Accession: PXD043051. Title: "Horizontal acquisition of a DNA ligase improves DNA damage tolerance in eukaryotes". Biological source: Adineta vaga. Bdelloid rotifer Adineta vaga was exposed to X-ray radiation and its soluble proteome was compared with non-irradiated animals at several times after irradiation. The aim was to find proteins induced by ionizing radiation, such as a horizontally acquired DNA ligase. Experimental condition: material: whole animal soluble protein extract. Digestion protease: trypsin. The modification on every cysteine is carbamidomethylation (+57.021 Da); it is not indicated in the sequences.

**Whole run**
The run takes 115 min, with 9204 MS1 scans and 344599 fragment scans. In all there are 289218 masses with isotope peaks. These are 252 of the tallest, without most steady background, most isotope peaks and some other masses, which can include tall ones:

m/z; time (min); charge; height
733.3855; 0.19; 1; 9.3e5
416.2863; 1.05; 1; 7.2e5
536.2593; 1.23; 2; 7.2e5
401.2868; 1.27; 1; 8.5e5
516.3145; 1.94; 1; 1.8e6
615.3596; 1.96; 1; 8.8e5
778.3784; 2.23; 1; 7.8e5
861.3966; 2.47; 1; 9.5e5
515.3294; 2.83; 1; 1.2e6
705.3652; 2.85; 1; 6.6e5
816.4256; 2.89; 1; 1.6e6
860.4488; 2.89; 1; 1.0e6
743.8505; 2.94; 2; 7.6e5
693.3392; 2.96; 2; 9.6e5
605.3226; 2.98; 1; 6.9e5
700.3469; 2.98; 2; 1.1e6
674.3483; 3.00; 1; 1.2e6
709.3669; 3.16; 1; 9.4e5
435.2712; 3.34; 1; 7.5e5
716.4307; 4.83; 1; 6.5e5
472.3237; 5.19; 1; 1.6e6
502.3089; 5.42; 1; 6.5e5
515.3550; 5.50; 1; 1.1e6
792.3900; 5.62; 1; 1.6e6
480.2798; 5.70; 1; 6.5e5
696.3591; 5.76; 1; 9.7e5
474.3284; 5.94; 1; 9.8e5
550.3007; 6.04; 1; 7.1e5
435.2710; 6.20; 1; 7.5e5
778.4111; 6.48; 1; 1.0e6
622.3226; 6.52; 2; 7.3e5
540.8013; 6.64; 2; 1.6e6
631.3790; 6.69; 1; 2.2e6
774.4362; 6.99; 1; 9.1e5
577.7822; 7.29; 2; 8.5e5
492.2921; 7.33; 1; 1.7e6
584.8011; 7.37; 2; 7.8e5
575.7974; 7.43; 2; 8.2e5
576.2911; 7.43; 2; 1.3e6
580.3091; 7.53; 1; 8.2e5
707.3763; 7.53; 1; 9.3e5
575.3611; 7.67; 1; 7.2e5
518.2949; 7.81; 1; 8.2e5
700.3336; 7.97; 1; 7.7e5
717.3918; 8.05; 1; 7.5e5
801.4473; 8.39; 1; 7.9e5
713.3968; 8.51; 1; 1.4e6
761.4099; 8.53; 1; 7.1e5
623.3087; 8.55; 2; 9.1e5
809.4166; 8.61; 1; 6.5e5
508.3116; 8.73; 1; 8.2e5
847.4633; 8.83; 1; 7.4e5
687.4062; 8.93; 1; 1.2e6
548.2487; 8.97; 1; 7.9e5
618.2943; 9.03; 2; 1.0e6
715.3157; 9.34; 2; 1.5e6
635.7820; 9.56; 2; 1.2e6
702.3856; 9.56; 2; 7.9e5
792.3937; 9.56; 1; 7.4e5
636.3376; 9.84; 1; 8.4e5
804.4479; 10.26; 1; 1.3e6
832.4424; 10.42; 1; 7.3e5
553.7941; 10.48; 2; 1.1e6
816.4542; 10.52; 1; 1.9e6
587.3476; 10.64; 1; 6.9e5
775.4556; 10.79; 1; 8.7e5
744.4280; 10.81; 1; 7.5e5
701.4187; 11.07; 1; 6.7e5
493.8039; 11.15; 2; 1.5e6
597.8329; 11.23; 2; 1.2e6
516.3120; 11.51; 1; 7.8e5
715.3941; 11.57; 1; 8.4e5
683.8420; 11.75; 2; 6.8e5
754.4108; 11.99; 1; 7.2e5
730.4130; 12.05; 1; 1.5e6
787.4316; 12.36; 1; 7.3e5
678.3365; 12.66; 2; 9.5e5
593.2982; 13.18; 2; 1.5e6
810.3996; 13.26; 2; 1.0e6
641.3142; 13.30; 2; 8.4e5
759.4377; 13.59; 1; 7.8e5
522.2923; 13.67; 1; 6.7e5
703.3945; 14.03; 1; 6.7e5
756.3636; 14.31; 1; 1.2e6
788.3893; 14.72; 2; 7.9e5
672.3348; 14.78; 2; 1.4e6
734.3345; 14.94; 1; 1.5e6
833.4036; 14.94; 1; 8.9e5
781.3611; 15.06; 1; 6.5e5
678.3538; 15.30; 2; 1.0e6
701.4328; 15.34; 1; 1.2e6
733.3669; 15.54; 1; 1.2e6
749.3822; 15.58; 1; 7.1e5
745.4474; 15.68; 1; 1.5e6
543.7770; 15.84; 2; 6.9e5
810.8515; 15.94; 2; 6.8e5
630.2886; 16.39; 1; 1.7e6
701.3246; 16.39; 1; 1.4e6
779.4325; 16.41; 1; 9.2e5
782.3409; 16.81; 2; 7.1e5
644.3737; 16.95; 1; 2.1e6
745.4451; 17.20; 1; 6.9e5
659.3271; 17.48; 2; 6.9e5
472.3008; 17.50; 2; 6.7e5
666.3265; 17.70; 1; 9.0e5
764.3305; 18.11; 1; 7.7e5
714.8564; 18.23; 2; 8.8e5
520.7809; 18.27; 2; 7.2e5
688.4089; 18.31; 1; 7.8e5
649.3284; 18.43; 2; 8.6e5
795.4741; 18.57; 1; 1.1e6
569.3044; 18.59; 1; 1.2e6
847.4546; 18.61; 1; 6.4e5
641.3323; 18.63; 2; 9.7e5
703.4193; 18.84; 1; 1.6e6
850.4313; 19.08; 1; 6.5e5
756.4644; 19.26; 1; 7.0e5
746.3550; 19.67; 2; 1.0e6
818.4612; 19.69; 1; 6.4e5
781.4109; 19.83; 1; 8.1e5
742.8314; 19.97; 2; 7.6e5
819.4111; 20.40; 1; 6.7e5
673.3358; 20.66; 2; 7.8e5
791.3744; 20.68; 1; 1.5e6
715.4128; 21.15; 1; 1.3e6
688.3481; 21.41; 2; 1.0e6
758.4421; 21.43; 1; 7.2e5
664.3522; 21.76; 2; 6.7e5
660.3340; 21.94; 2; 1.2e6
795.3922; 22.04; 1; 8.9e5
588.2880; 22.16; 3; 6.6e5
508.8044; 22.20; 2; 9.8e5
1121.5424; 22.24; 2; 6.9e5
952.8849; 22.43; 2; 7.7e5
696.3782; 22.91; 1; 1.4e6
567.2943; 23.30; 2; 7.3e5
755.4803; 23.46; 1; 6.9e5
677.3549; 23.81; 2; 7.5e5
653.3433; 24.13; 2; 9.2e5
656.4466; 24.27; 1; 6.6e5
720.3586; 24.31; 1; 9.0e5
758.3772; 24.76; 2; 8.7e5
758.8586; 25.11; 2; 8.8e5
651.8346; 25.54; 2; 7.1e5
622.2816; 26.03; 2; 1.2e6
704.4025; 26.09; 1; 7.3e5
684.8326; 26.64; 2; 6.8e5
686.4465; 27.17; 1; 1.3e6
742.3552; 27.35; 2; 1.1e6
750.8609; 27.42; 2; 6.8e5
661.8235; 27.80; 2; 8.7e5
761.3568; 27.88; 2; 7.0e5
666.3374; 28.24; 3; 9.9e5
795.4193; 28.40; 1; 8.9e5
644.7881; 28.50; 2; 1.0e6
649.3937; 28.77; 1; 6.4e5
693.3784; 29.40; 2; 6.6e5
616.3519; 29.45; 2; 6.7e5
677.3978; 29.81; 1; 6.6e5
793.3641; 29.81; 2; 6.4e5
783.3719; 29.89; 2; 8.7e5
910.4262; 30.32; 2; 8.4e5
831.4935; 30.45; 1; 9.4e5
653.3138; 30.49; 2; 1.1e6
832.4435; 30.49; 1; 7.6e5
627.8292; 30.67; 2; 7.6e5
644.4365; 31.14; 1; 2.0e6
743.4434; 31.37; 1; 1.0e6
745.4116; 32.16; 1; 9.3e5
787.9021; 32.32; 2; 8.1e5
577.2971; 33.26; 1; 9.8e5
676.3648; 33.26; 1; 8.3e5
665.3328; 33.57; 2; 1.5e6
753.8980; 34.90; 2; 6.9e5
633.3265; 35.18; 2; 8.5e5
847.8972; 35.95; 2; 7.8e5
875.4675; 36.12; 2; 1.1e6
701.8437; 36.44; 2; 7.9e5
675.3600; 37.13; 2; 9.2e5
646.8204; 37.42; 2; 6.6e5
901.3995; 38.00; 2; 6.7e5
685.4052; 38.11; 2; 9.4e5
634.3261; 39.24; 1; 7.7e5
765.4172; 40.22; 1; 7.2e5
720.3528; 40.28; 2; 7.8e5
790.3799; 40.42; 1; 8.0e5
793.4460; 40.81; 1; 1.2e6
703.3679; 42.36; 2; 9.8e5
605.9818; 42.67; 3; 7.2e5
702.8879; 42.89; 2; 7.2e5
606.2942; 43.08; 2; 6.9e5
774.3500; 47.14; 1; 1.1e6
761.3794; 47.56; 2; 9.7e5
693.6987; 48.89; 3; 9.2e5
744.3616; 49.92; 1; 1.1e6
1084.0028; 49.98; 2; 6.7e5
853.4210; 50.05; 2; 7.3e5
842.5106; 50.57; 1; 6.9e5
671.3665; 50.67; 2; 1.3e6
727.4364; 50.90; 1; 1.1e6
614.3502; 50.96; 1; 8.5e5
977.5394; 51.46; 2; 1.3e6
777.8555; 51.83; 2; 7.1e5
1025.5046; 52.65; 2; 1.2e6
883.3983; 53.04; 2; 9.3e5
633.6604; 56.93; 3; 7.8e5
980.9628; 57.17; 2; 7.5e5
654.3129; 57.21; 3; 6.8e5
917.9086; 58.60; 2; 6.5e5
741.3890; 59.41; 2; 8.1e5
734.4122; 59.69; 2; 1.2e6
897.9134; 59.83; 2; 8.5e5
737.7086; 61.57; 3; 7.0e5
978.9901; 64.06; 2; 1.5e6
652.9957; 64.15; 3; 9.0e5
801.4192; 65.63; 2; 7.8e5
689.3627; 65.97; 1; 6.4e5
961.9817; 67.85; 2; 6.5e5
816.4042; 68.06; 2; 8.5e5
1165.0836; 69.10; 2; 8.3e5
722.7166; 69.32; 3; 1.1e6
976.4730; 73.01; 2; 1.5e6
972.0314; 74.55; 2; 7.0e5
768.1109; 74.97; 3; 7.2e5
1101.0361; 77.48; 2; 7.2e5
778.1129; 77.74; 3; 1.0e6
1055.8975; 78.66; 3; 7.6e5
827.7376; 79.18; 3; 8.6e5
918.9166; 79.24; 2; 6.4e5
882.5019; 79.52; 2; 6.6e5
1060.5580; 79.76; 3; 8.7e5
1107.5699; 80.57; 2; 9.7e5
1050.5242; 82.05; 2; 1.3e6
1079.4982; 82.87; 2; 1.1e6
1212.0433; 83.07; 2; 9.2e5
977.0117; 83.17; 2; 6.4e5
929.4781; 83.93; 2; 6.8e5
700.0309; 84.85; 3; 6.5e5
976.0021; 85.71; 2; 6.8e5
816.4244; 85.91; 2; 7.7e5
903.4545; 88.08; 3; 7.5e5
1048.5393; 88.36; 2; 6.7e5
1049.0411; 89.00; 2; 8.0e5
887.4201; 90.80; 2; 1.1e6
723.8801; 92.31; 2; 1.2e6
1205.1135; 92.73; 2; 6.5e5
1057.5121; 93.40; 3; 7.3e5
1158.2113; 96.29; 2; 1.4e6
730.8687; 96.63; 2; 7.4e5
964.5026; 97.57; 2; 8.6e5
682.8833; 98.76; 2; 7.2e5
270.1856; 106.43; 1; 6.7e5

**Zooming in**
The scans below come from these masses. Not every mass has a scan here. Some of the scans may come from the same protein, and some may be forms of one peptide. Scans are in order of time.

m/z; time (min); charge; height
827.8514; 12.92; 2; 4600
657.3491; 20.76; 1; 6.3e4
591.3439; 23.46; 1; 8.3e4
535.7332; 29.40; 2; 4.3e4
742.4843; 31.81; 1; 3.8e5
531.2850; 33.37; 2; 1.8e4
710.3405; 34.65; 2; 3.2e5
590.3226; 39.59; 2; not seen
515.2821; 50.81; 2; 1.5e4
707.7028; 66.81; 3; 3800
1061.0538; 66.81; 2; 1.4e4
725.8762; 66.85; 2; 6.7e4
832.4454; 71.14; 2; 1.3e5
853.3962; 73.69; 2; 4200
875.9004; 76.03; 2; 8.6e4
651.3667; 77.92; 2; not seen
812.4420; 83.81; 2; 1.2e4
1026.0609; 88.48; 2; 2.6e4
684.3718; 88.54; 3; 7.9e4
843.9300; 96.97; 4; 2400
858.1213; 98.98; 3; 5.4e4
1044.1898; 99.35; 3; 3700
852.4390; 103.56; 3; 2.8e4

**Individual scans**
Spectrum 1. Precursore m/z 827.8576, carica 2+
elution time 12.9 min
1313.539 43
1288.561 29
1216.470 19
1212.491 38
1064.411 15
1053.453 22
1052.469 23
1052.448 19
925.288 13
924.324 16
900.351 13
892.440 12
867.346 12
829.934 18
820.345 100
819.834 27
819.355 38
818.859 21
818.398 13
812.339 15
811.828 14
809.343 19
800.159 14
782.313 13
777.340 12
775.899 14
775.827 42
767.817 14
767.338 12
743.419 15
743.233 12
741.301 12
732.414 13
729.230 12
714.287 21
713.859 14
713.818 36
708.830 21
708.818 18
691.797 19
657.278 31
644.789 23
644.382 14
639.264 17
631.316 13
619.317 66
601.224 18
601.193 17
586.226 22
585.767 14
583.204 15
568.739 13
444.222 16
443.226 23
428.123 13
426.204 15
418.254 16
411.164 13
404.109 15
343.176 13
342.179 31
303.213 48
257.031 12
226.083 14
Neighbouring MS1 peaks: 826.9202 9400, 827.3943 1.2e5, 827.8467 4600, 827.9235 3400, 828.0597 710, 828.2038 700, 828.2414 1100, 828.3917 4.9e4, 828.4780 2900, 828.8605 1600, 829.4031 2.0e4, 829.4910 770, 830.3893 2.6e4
Rank 1: NNITCCCISNDKR
Estimated confidence: near certain
Peak assignments:
303.213 → y2+
619.317 → y5+
732.414 → y6+
892.440 → y7+
1052.469 → y8+
1212.491 → y9+
1313.539 → y10+
657.278 → y10++
713.818 → y11++
342.179 → b3+
443.226 → b4+
426.204 → b4-NH3+
586.226 → b5-NH3+
818.859 → precursor-H2O++
819.355 → precursor-NH3++

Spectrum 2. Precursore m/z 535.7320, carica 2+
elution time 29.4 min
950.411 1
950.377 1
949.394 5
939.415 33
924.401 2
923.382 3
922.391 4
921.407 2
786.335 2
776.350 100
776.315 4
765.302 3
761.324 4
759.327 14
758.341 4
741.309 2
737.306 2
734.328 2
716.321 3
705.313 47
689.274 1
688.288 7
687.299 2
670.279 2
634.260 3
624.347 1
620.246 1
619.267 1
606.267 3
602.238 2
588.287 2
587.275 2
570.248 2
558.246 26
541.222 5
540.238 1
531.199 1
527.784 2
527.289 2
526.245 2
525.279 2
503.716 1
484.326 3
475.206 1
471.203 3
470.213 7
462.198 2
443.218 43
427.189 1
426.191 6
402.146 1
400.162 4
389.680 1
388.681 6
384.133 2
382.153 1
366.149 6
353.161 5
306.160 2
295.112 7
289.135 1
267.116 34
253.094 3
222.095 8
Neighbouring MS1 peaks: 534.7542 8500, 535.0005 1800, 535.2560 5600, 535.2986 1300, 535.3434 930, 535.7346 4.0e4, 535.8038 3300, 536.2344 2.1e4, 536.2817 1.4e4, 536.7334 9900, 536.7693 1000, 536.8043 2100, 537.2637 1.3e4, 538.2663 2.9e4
Rank 1: MYAFDHMR
Estimated confidence: near certain
Peak assignments:
306.160 → y2+
443.218 → y3+
558.246 → y4+
705.313 → y5+
353.161 → y5++
776.350 → y6+
388.681 → y6++
939.415 → y7+
470.213 → y7++
295.112 → b2+
366.149 → b3+
765.302 → b6+
289.135 → y2-NH3+
426.191 → y3-NH3+
540.238 → y4-H2O+
541.222 → y4-NH3+
687.299 → y5-H2O+
688.288 → y5-NH3+
758.341 → y6-H2O+
759.327 → y6-NH3+
921.407 → y7-H2O+
922.391 → y7-NH3+
267.116 → a2+
737.306 → a6+
253.094 → internal-DH
384.133 → internal-DHM
400.162 → internal-FDH
471.203 → internal-AFDH
531.199 → internal-FDHM

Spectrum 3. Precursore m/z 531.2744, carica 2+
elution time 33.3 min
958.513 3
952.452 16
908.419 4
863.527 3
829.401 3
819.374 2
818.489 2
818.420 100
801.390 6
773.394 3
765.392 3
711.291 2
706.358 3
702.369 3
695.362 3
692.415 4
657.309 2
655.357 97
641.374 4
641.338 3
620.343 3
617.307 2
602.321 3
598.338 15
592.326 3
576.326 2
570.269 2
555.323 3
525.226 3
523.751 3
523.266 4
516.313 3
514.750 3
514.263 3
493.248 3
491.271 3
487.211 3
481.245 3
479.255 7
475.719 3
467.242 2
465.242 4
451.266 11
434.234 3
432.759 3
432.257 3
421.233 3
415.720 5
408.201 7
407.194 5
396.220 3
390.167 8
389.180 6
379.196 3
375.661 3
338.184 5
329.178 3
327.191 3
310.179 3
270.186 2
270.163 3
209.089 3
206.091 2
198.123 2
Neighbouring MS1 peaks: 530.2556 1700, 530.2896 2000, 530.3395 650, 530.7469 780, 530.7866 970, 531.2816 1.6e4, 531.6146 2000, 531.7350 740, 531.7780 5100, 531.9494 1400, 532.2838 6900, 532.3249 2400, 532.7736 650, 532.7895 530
Rank 1: DKYGFIYR
Estimated confidence: near certain
Peak assignments:
338.184 → y2+
451.266 → y3+
598.338 → y4+
655.357 → y5+
818.420 → y6+
407.194 → b3+
434.234 → y3-NH3+
801.390 → y6-NH3+
465.242 → y7-NH3++
389.180 → b3-H2O+
390.167 → b3-NH3+
706.358 → b6-H2O+
379.196 → a3+
481.245 → internal-YGFI

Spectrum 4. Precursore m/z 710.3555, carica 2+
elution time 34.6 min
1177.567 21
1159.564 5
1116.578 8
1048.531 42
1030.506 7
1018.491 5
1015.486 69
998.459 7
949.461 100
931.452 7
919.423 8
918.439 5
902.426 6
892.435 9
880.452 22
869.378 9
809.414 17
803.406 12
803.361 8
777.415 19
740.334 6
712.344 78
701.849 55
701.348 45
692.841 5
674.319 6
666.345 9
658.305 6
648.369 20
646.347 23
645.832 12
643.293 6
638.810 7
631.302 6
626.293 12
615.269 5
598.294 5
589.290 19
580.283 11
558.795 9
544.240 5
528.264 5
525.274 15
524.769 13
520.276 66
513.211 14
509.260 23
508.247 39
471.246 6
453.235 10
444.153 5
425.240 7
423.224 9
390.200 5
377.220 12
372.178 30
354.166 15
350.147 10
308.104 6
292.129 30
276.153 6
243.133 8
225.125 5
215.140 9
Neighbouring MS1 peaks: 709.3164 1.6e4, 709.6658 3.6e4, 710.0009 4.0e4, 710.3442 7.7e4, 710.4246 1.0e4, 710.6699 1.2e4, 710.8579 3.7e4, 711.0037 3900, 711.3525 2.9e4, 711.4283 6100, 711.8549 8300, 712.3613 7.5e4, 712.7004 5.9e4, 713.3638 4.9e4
Rank 1: ELDIGDEKPFEK
Estimated confidence: near certain
Peak assignments:
276.153 → y2+
423.224 → y3+
520.276 → y4+
648.369 → y5+
777.415 → y6+
892.435 → y7+
949.461 → y8+
1177.567 → y10+
589.290 → y10++
645.832 → y11++
243.133 → b2+
471.246 → b4+
528.264 → b5+
643.293 → b6+
931.452 → y8-H2O+
1159.564 → y10-H2O+
580.283 → y10-H2O++
225.125 → b2-H2O+
453.235 → b4-H2O+
215.140 → a2+
701.348 → precursor-H2O++
701.849 → precursor-H2O++ M+1

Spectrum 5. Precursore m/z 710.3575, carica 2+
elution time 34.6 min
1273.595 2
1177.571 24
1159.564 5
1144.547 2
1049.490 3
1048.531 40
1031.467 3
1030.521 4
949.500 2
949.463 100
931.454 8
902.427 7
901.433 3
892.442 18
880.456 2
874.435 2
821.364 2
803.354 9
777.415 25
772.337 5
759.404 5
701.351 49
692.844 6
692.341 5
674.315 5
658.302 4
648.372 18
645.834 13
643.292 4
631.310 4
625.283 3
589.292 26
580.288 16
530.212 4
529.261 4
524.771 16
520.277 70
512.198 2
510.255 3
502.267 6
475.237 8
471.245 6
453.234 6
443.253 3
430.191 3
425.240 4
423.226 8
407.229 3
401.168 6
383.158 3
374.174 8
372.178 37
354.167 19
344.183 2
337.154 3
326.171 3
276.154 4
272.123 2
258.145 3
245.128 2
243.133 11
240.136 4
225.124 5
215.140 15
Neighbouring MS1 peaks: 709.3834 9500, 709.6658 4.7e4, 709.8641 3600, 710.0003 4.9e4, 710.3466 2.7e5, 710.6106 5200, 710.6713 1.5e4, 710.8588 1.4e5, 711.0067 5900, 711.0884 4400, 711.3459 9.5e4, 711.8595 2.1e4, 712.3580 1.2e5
Same precursor as scan 4 and at about the same time. Recurring here: that scan's y4+, y5+, y6+, y7+, y8+, y10+, y10++ and y11++.
Rank 1: ELDIGDEKPFEK
Estimated confidence: near certain
Peak assignments:
276.154 → y2+
423.226 → y3+
520.277 → y4+
648.372 → y5+
777.415 → y6+
892.442 → y7+
949.463 → y8+
475.237 → y8++
1177.571 → y10+
589.292 → y10++
645.834 → y11++
243.133 → b2+
471.245 → b4+
643.292 → b6+
772.337 → b7+
1144.547 → b10+
1273.595 → b11+
258.145 → y2-H2O+
502.267 → y4-H2O+
759.404 → y6-H2O+
874.435 → y7-H2O+
931.454 → y8-H2O+
1159.564 → y10-H2O+
580.288 → y10-H2O++
225.124 → b2-H2O+
453.234 → b4-H2O+
510.255 → b5-H2O+
625.283 → b6-H2O+
215.140 → a2+
443.253 → a4+
701.351 → precursor-H2O++
245.128 → internal-PF
374.174 → internal-PFE
401.168 → internal-DIGD
430.191 → internal-GDEK

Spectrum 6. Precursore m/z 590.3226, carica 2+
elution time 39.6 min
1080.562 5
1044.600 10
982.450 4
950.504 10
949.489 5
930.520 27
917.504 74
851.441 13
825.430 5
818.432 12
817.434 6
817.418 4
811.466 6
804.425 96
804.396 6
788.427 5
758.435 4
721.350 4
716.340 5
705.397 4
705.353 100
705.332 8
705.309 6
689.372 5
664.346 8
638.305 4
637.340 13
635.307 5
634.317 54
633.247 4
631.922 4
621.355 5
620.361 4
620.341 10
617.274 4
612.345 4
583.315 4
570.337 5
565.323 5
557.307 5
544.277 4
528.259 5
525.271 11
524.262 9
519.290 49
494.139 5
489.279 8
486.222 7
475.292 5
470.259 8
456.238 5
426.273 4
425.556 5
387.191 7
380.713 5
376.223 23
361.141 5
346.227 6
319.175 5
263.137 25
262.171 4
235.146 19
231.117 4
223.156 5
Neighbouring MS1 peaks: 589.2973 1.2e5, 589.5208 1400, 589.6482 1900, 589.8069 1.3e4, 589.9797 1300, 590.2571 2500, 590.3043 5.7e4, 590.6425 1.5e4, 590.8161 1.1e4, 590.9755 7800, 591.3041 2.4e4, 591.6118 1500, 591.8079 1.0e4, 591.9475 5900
Rank 1: VYIVADAVSSR
Estimated confidence: near certain
Peak assignments:
519.290 → y5+
634.317 → y6+
705.353 → y7+
804.425 → y8+
917.504 → y9+
1080.562 → y10+
263.137 → b2+
376.223 → b3+
475.292 → b4+
235.146 → a2+

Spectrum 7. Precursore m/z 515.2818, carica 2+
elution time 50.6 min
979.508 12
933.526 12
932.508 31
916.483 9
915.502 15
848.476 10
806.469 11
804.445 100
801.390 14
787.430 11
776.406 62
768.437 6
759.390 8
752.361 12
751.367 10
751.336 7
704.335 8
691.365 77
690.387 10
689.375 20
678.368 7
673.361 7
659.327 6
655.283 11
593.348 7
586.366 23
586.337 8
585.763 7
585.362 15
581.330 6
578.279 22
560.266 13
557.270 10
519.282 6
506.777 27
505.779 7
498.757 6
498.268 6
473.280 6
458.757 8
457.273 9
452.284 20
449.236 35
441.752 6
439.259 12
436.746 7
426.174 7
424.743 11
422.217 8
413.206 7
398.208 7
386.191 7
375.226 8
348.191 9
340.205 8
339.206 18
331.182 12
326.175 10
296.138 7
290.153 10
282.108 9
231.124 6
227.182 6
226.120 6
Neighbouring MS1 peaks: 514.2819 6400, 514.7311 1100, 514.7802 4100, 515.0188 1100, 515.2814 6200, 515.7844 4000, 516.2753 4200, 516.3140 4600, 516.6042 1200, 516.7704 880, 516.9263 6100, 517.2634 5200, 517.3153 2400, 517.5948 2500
Rank 1: PQIIETSNK
Estimated confidence: near certain
Peak assignments:
348.191 → y3+
449.236 → y4+
578.279 → y5+
691.365 → y6+
804.445 → y7+
932.508 → y8+
226.120 → b2+
339.206 → b3+
452.284 → b4+
581.330 → b5+
560.266 → y5-H2O+
673.361 → y6-H2O+
787.430 → y7-NH3+
506.777 → precursor-NH3++

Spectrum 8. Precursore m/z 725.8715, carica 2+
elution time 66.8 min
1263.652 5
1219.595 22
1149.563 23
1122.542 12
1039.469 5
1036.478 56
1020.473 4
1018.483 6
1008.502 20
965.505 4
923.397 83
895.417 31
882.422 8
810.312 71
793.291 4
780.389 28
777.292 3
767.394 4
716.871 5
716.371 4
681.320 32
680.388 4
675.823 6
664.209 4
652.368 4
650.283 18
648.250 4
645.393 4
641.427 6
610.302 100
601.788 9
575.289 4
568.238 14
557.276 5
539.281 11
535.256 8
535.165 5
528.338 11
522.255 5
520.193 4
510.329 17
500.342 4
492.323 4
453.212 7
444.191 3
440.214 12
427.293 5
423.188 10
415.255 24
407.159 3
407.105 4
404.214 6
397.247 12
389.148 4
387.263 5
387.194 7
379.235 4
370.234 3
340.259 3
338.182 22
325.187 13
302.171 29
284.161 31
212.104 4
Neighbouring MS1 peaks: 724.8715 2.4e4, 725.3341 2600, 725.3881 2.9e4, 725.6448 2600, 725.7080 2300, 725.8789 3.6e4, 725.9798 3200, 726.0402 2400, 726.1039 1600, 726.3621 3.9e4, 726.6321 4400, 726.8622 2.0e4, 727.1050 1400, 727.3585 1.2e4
Rank 1: TSLLLLCDMQEK
Estimated confidence: near certain
Peak assignments:
404.214 → y3+
535.256 → y4+
650.283 → y5+
810.312 → y6+
923.397 → y7+
1036.478 → y8+
1149.563 → y9+
575.289 → y9++
302.171 → b3+
415.255 → b4+
528.338 → b5+
641.427 → b6+
793.291 → y6-NH3+
284.161 → b3-H2O+
397.247 → b4-H2O+
510.329 → b5-H2O+
387.263 → a4+
500.342 → a5+
716.871 → precursor-H2O++
340.259 → internal-LLL
389.148 → internal-LCD
407.105 → internal-CDM
427.293 → internal-SLLL
520.193 → internal-LCDM
535.165 → internal-CDMQ
Probable co-eluting peptide: TMPNIDVIDDYR/2 at m/z 726.35, with y2+ 338.182, b4+ 444.191, y3+ 453.212, b5+ 557.276, y4+ 568.238, y5+ 681.320, y6+ 780.389, y7+ 895.417, y8+ 1008.502, y9+ 1122.542, y10+ 1219.595

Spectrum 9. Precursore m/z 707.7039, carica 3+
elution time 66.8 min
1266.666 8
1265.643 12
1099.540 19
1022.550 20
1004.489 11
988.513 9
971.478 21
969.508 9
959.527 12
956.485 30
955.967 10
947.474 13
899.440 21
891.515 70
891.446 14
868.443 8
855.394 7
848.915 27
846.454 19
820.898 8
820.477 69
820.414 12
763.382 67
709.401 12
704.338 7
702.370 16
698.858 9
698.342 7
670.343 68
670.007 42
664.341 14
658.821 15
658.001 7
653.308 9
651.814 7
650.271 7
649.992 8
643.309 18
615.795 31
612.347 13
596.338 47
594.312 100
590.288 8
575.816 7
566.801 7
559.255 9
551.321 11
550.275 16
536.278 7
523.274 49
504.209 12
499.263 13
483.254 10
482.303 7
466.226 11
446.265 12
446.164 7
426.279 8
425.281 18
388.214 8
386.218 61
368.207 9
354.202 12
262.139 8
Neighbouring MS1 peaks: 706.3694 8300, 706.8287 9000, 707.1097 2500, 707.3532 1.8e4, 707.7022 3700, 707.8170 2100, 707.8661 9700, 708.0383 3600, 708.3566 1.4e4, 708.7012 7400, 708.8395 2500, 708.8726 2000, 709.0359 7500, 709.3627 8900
Rank 1: LPLTGNPYDQMAIIAHPNR
Estimated confidence: near certain
Peak assignments:
386.218 → y3+
523.274 → y4+
262.139 → y4++
594.312 → y5+
354.202 → y6++
820.477 → y7+
891.515 → y8+
446.265 → y8++
1022.550 → y9+
575.816 → y10++
1265.643 → y11+
763.382 → y13++
820.414 → y14++
848.915 → y15++
899.440 → y16++
955.967 → y17++
1004.489 → y18++
670.007 → y18+++
425.281 → b4+
482.303 → b5+
596.338 → b6+
971.478 → b9+
1099.540 → b10+
868.443 → b16++
368.207 → y3-H2O+
947.474 → y17-NH3++
483.254 → internal-PLTGN
504.209 → internal-PYDQ
670.343 → y18+++ M+1

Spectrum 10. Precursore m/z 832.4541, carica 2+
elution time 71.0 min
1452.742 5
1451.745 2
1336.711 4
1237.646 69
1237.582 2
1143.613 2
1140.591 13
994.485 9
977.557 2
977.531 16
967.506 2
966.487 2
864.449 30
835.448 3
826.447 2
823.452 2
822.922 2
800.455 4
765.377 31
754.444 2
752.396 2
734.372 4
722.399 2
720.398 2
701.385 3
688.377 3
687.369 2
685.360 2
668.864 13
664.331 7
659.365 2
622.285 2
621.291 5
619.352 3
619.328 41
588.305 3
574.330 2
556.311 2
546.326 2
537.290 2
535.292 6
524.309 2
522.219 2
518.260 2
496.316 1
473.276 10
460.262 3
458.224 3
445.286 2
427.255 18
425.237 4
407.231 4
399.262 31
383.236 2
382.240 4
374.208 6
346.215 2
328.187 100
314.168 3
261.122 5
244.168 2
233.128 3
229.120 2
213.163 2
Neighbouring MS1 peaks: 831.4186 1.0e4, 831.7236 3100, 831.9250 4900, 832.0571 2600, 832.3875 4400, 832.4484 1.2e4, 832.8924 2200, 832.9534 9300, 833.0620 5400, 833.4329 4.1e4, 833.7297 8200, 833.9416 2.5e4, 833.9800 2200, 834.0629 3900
Rank 1: VLDVPYIVTEQYPK
Estimated confidence: near certain
Peak assignments:
244.168 → y2+
407.231 → y3+
535.292 → y4+
664.331 → y5+
765.377 → y6+
864.449 → y7+
977.531 → y8+
1140.591 → y9+
1237.646 → y10+
619.328 → y10++
1336.711 → y11+
668.864 → y11++
1451.745 → y12+
213.163 → b2+
328.187 → b3+
427.255 → b4+
524.309 → b5+
687.369 → b6+
800.455 → b7+
518.260 → y4-NH3+
399.262 → a4+
496.316 → a5+
823.452 → precursor-H2O++
229.120 → internal-LD
233.128 → internal-PY-CO
261.122 → internal-PY
374.208 → internal-PYI
425.237 → internal-LDVP
458.224 → internal-VTEQ
473.276 → internal-VPYI
522.219 → internal-TEQY

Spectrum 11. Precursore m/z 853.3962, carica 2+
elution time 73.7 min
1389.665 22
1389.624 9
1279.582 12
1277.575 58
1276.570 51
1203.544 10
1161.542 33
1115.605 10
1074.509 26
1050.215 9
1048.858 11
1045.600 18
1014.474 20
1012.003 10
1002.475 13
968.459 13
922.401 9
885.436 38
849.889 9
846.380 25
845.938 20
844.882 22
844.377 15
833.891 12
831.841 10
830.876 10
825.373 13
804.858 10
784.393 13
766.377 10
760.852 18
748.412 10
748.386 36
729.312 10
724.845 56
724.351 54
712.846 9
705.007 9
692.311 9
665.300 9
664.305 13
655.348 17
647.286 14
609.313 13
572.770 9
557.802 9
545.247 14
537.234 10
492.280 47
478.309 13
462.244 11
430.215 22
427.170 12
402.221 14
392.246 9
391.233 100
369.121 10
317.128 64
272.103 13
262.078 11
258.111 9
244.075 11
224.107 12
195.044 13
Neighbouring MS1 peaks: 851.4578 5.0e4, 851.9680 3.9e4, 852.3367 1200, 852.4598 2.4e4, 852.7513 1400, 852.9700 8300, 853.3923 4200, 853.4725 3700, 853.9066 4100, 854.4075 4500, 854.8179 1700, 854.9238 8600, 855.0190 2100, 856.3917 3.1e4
Rank 1: GQMLS(+27.99)FETEYTPFK
Estimated confidence: very likely
Peak assignments:
391.233 → y3+
492.280 → y4+
655.348 → y5+
784.393 → y6+
885.436 → y7+
1014.474 → y8+
1161.542 → y9+
1276.570 → y10+
1389.665 → y11+
760.852 → y12++
317.128 → b3+
430.215 → b4+
545.247 → b5+
692.311 → b6+
922.401 → b8+
766.377 → y6-H2O+
572.770 → y9-NH3++
844.377 → precursor-H2O++
844.882 → precursor-NH3++
1277.575 → y10+ M+1

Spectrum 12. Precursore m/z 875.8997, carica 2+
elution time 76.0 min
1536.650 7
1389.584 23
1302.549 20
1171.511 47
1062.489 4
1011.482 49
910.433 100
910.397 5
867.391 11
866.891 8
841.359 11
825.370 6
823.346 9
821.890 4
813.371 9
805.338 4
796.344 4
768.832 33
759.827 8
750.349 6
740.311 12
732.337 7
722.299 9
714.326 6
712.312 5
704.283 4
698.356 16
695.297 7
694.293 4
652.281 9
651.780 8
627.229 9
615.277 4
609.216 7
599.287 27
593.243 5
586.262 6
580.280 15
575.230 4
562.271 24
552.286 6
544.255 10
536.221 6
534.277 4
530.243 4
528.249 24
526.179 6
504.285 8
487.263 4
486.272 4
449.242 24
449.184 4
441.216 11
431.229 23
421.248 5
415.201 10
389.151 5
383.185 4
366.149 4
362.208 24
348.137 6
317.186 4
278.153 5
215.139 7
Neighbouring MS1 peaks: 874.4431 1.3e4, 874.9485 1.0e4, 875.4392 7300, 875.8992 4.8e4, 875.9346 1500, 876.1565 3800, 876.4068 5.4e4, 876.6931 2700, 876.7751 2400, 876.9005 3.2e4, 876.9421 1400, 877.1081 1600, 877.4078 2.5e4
Rank 1: TLFSMCTPDVASYMK
Estimated confidence: near certain
Peak assignments:
278.153 → y2+
441.216 → y3+
528.249 → y4+
599.287 → y5+
698.356 → y6+
910.433 → y8+
1011.482 → y9+
1171.511 → y10+
586.262 → y10++
1302.549 → y11+
651.780 → y11++
1389.584 → y12+
695.297 → y12++
1536.650 → y13+
768.832 → y13++
825.370 → y14++
215.139 → b2+
362.208 → b3+
449.242 → b4+
580.280 → b5+
740.311 → b6+
841.359 → b7+
759.827 → y13-H2O++
431.229 → b4-H2O+
562.271 → b5-H2O+
722.299 → b6-H2O+
823.346 → b7-H2O+
421.248 → a4+
552.286 → a5+
712.312 → a6+
866.891 → precursor-H2O++
867.391 → precursor-NH3++
348.137 → internal-FSM-H2O
366.149 → internal-FSM
526.179 → internal-FSMC
652.281 → y11++ M+1

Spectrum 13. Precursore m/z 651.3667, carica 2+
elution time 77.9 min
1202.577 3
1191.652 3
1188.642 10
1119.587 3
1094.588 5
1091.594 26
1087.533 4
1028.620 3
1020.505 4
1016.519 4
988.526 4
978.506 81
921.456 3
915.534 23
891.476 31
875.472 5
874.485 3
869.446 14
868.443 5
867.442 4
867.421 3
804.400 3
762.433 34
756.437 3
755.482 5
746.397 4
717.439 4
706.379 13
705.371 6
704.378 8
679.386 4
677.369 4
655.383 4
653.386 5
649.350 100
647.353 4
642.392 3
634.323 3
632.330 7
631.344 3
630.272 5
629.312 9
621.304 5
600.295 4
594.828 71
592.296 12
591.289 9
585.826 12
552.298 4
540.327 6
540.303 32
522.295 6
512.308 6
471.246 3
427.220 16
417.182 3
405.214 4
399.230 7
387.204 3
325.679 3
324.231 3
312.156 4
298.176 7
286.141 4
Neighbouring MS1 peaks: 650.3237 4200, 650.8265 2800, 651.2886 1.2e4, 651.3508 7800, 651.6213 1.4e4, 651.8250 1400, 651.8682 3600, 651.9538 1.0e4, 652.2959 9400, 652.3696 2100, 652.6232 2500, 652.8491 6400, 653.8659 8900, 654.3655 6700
Rank 1: IPLSEIPFVMR
Estimated confidence: near certain
Peak assignments:
552.298 → y4+
649.350 → y5+
762.433 → y6+
891.476 → y7+
978.506 → y8+
1091.594 → y9+
1188.642 → y10+
594.828 → y10++
324.231 → b3+
540.303 → b5+
653.386 → b6+
632.330 → y5-NH3+
585.826 → y10-H2O++
522.295 → b5-H2O+
512.308 → a5+
298.176 → internal-PLS
427.220 → internal-PLSE
Probable co-eluting peptide: VDAFYIGDMLR/2 at m/z 650.32, with b3+ 286.141, y5+ 591.289, y6+ 704.378, y7+ 867.442

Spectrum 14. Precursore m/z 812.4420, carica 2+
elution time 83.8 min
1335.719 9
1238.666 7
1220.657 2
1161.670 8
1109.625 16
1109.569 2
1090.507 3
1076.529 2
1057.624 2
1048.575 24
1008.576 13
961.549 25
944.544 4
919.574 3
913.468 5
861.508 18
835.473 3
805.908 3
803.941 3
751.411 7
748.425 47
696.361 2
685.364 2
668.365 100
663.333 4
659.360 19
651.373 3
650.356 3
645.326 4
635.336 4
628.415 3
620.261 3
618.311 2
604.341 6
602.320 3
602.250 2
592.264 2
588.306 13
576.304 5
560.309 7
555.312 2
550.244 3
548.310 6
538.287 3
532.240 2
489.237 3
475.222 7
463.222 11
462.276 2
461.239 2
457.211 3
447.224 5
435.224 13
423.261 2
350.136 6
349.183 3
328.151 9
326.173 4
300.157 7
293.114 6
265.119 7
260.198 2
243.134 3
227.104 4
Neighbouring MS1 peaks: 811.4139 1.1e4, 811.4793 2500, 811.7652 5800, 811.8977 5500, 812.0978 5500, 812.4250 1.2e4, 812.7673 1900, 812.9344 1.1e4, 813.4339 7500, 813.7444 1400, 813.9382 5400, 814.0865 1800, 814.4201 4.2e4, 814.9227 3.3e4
Rank 1: LEGYISPIFAAISSR
Estimated confidence: near certain
Peak assignments:
349.183 → y3+
462.276 → y4+
604.341 → y6+
751.411 → y7+
961.549 → y9+
1048.575 → y10+
1161.670 → y11+
243.134 → b2+
300.157 → b3+
463.222 → b4+
576.304 → b5+
663.333 → b6+
645.326 → b6-H2O+
435.224 → a4+
548.310 → a5+
803.941 → precursor-NH3++
350.136 → internal-EGY
461.239 → internal-YISP

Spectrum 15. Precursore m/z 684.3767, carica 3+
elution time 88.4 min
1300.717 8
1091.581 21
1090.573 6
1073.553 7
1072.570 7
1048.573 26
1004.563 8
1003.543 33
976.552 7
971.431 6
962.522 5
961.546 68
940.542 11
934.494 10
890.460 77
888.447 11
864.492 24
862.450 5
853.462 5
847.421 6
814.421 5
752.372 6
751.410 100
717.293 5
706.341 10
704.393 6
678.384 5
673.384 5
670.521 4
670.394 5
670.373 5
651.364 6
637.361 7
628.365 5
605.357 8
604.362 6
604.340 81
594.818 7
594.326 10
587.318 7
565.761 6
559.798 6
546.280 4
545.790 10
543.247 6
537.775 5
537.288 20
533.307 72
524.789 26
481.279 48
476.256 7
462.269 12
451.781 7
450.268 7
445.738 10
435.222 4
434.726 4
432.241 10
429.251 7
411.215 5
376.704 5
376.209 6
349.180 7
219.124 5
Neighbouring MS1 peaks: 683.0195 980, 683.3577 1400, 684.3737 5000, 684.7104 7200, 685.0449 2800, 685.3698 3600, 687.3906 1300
Compared with scan 14, the neutral mass is about 427.24 Da heavier. Recurring here: scan 14's y3+, y4+, y6+, y7+, y9+ and y10+. Shifted by that mass: that scan's b2+ to 670.373 (b6+ here), b4+ to 890.460 (b8+ here), b5+ to 1003.543 (b9+ here), b6+ to 1090.573 (b10+ here).
Rank 1: AIDKLEGYISPIFAAISSR
Estimated confidence: near certain
Peak assignments:
349.180 → y3+
462.269 → y4+
533.307 → y5+
604.340 → y6+
751.410 → y7+
376.209 → y7++
864.492 → y8+
961.546 → y9+
481.279 → y9++
1048.573 → y10+
524.789 → y10++
670.373 → b6+
890.460 → b8+
445.738 → b8++
1003.543 → b9+
1090.573 → b10+
545.790 → b10++
594.326 → b11++
1300.717 → b12+
587.318 → y6-NH3+
1072.570 → b10-H2O+
1073.553 → b10-NH3+
537.288 → b10-NH3++
678.384 → precursor-H2O+++
429.251 → internal-PIFA

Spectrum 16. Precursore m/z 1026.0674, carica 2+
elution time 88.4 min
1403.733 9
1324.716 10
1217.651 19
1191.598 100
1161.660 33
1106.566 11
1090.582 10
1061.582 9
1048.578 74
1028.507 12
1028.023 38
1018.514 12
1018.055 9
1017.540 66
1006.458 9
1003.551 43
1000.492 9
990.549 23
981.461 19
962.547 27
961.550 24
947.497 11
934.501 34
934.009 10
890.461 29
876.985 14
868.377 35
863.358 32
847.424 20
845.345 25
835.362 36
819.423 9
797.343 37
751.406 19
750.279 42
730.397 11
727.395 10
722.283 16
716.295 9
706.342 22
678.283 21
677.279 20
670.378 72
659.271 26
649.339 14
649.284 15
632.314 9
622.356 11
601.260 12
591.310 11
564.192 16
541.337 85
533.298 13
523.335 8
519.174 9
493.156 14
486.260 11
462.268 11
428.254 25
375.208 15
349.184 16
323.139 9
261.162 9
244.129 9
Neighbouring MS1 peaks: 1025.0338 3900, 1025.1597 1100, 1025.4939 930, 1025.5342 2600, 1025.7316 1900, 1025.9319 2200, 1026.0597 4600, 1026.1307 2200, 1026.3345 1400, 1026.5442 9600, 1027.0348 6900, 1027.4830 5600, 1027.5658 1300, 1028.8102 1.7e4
Same neutral mass as scan 15, at another charge and at about the same time. Recurring here: scan 15's b9+, b10+, y3+, y4+, y5+, y7+, y9+ and y10+.
Rank 1: AIDKLEGYISPIFAAISSR
Estimated confidence: near certain
Peak assignments:
349.184 → y3+
462.268 → y4+
533.298 → y5+
751.406 → y7+
961.550 → y9+
1048.578 → y10+
1161.660 → y11+
1324.716 → y12+
934.009 → y17++
990.549 → y18++
428.254 → b4+
541.337 → b5+
670.378 → b6+
727.395 → b7+
890.461 → b8+
1003.551 → b9+
1090.582 → b10+
1017.540 → precursor-NH3++
486.260 → internal-DKLE
962.547 → y9+ M+1

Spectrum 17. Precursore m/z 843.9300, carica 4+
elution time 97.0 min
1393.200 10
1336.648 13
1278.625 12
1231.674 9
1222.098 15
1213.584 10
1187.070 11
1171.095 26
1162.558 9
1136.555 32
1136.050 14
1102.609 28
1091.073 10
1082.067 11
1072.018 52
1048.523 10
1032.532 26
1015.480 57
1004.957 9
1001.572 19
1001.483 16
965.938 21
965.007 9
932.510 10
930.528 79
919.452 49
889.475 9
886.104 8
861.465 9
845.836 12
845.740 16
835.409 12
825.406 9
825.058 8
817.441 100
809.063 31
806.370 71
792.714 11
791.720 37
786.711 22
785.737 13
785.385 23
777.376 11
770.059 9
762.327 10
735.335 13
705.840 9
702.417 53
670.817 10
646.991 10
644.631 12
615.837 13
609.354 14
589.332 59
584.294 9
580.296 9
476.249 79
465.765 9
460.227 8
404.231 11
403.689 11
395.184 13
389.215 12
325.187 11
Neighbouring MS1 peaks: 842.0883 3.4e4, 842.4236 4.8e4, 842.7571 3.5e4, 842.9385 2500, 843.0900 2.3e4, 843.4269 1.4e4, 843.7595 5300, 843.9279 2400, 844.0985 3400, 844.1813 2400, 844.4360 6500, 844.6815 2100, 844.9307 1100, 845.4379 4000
Rank 1: NKD(+14.02)FDTAIICGIEAHACVLQTAIDLLSKNK
Estimated confidence: long shot
Lower-ranked matches: NKDFD(+14.02)TAIICGIEAHACVLQTAIDLLSKNK - long shot
Peak assignments, taking the likeliest candidate:
1091.073 → y20++
1171.095 → y21++
735.335 → b6+
806.370 → b7+
403.689 → b7++
919.452 → b8+
460.227 → b8++
1032.532 → b9+
965.938 → b17++
1015.480 → b18++
1072.018 → b19++
1136.050 → b20++
1222.098 → b22++
1278.625 → b23++
932.510 → y17-H2O++
1082.067 → y20-H2O++
1213.584 → b22-NH3++
1136.555 → b20++ M+1

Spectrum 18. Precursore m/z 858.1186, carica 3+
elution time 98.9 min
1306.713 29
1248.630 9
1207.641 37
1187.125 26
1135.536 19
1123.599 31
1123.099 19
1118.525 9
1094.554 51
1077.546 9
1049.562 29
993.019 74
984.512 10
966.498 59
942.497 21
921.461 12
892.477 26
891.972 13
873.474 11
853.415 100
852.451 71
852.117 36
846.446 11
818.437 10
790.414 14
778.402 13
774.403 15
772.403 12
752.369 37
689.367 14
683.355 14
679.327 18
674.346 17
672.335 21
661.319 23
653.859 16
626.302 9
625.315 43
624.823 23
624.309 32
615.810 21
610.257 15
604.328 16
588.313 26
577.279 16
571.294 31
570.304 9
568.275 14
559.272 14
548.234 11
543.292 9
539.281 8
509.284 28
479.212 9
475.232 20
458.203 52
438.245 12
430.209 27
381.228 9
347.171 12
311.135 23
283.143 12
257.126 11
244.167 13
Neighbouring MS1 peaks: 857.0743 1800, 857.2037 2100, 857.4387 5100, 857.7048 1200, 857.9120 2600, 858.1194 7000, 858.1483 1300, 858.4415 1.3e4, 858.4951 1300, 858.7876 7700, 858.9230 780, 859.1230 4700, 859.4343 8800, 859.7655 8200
Rank 1: QAGAFITTFESIVLQLTQDAGHPK
Estimated confidence: toss-up
Lower-ranked matches: QAGAFLTTFESIVLQLTQDAGHPK - toss-up
Peak assignments, taking the likeliest candidate:
244.167 → y2+
381.228 → y3+
438.245 → y4+
509.284 → y5+
624.309 → y6+
752.369 → y7+
853.415 → y8+
966.498 → y9+
1094.554 → y10+
1207.641 → y11+
604.328 → y11++
1306.713 → y12+
653.859 → y12++
818.437 → y15++
891.972 → y16++
942.497 → y17++
993.019 → y18++
1049.562 → y19++
1123.099 → y20++
1187.125 → y22++
257.126 → b3+
475.232 → b5+
588.313 → b6+
689.367 → b7+
790.414 → b8+
1077.546 → y10-NH3+
984.512 → y18-NH3++
311.135 → b4-NH3+
458.203 → b5-NH3+
570.304 → b6-H2O+
571.294 → b6-NH3+
672.335 → b7-NH3+
772.403 → b8-H2O+
1135.536 → b11-H2O+
1248.630 → b12-H2O+
852.117 → precursor-H2O+++
852.451 → precursor-NH3+++
347.171 → internal-AGAF
479.212 → internal-TTFE
892.477 → y16++ M+1
1123.599 → y20++ M+1

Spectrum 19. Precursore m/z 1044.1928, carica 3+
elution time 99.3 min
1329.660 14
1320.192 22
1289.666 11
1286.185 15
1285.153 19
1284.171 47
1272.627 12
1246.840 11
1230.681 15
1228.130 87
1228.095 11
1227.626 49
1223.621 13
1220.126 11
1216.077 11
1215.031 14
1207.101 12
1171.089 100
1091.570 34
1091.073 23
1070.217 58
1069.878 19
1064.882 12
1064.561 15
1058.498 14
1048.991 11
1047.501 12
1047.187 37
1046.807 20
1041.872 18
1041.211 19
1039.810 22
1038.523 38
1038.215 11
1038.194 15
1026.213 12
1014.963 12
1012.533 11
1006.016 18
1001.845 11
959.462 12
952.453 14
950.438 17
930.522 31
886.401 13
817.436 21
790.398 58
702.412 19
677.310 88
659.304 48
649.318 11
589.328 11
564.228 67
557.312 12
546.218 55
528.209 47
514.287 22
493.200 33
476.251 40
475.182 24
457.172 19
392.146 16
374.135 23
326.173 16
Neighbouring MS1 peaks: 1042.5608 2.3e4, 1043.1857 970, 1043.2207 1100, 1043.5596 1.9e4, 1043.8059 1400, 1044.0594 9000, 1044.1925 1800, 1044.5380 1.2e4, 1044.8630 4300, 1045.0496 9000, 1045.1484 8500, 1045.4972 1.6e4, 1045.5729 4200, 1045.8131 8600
Rank 1: no peptide assigned

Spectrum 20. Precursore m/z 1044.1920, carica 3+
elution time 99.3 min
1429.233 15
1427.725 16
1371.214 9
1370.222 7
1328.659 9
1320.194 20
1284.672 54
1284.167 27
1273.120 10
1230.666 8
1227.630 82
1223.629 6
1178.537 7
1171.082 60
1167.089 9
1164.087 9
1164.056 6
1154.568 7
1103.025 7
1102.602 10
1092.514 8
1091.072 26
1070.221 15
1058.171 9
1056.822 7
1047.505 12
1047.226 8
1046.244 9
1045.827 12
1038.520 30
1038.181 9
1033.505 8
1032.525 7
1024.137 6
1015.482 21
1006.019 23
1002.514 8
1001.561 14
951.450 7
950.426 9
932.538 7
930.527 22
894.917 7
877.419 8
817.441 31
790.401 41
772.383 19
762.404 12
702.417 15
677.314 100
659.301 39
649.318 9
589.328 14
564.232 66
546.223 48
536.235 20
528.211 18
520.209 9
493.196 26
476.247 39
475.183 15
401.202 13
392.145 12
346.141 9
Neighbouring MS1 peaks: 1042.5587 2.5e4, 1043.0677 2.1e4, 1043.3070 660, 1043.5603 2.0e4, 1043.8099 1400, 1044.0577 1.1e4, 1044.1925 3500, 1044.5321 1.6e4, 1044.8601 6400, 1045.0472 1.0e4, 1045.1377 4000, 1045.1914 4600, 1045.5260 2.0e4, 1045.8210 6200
Rank 1: unidentified

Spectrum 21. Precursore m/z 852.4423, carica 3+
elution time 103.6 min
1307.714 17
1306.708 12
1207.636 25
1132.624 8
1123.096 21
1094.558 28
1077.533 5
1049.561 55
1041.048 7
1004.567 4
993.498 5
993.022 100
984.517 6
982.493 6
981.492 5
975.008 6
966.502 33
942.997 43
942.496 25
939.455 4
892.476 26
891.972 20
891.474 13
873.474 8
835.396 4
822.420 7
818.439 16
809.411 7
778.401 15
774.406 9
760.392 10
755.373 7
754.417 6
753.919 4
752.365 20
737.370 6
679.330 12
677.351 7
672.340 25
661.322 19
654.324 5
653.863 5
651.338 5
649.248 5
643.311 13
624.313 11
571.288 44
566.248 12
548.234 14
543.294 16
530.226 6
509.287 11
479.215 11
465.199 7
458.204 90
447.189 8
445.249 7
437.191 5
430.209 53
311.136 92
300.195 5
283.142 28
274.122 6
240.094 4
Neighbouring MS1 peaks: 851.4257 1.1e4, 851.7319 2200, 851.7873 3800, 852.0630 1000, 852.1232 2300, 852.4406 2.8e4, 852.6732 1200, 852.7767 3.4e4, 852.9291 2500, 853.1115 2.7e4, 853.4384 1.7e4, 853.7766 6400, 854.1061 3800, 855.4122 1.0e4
Rank 1: (-17.03)-QAGAFITTFESIVLQLTQDAGHPK
Estimated confidence: toss-up
Lower-ranked matches: (-17.03)-QAGAFLTTFESIVLQLTQDAGHPK - toss-up
Peak assignments, taking the likeliest candidate:
509.287 → y5+
624.313 → y6+
752.365 → y7+
966.502 → y9+
1094.558 → y10+
1207.636 → y11+
1306.708 → y12+
653.863 → y12++
753.919 → y14++
818.439 → y15++
891.972 → y16++
942.496 → y17++
993.022 → y18++
1049.561 → y19++
1123.096 → y20++
240.094 → b3+
311.136 → b4+
458.204 → b5+
571.288 → b6+
672.340 → b7+
835.396 → y8-H2O+
1077.533 → y10-NH3+
984.517 → y18-NH3++
1041.048 → y19-NH3++
654.324 → b7-H2O+
755.373 → b8-H2O+
283.142 → a4+
430.209 → a5+
543.294 → a6+
300.195 → internal-SIV
465.199 → internal-TFES
479.215 → internal-TTFE
754.417 → y14++ M+1
892.476 → y16++ M+1
942.997 → y17++ M+1
1307.714 → y12+ M+1

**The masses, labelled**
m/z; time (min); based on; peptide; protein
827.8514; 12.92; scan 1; NNITCCCISNDKR; Cilia- and flagella-associated protein 251 (A0A813ZVH0)
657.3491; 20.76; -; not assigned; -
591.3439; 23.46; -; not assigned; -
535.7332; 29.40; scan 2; MYAFDHMR; Isochorismatase domain-containing protein 1 (A0A815U8D4)
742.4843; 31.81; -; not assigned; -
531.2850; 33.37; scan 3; DKYGFIYR; Uncharacterized protein (A0A814P037)
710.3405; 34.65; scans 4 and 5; ELDIGDEKPFEK; Isochorismatase domain-containing protein 1 (A0A815U8D4)
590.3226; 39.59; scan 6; VYIVADAVSSR; Isochorismatase domain-containing protein 1 (A0A815U8D4)
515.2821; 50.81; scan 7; PQIIETSNK; a variant or close relative of Isochorismatase domain-containing protein 1 (A0A815U8D4)
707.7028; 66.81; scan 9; LPLTGNPYDQMAIIAHPNR; Cilia- and flagella-associated protein 251 (A0A813ZVH0)
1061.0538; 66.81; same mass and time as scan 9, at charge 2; LPLTGNPYDQMAIIAHPNR; Cilia- and flagella-associated protein 251 (A0A813ZVH0)
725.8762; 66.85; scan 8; TSLLLLCDMQEK; Isochorismatase domain-containing protein 1 (A0A815U8D4)
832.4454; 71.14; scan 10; VLDVPYIVTEQYPK; Isochorismatase domain-containing protein 1 (A0A815U8D4)
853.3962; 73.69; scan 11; GQMLS(+27.99)FETEYTPFK; Uncharacterized protein (A0A814P037)
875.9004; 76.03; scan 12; TLFSMCTPDVASYMK; a variant or close relative of Isochorismatase domain-containing protein 1 (A0A815U8D4)
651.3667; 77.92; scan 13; IPLSEIPFVMR; Cilia- and flagella-associated protein 251 (A0A813ZVH0)
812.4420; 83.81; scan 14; LEGYISPIFAAISSR; Uncharacterized protein (A0A814P037)
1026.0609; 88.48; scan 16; AIDKLEGYISPIFAAISSR; Uncharacterized protein (A0A814P037)
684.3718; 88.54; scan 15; AIDKLEGYISPIFAAISSR; Uncharacterized protein (A0A814P037)
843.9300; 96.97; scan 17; NKD(+14.02)FDTAIICGIEAHACVLQTAIDLLSKNK (only a guess); Isochorismatase domain-containing protein 1 (A0A815U8D4), if the peptide is right
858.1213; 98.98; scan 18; QAGAFITTFESIVLQLTQDAGHPK (I or L uncertain); Isochorismatase domain-containing protein 1 (A0A815U8D4)
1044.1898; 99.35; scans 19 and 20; not assigned; -
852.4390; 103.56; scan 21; (-17.03)-QAGAFITTFESIVLQLTQDAGHPK (I or L uncertain); Isochorismatase domain-containing protein 1 (A0A815U8D4)

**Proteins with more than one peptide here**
- Scans 1, 9 and 13: 3 peptides of Cilia- and flagella-associated protein 251 (EDS130_LOCUS29839, A0A813ZVH0, Adineta ricciae). These scans cover residues 84-96, 754-772 and 861-871 of its 1073 residues.
- Scans 2, 4, 5, 6, 7, 8, 10, 12, 18 and 21: 8 peptides of Isochorismatase domain-containing protein 1 (EDS130_LOCUS8691, A0A815U8D4, Adineta ricciae) or of its close relatives. Scan 17 may belong here too.
- Scans 3, 11, 14, 15 and 16: 4 peptides of Uncharacterized protein (EDS130_LOCUS19925, A0A814P037, Adineta ricciae). These scans cover residues 193-211, 218-225 and 247-260 of its 525 residues.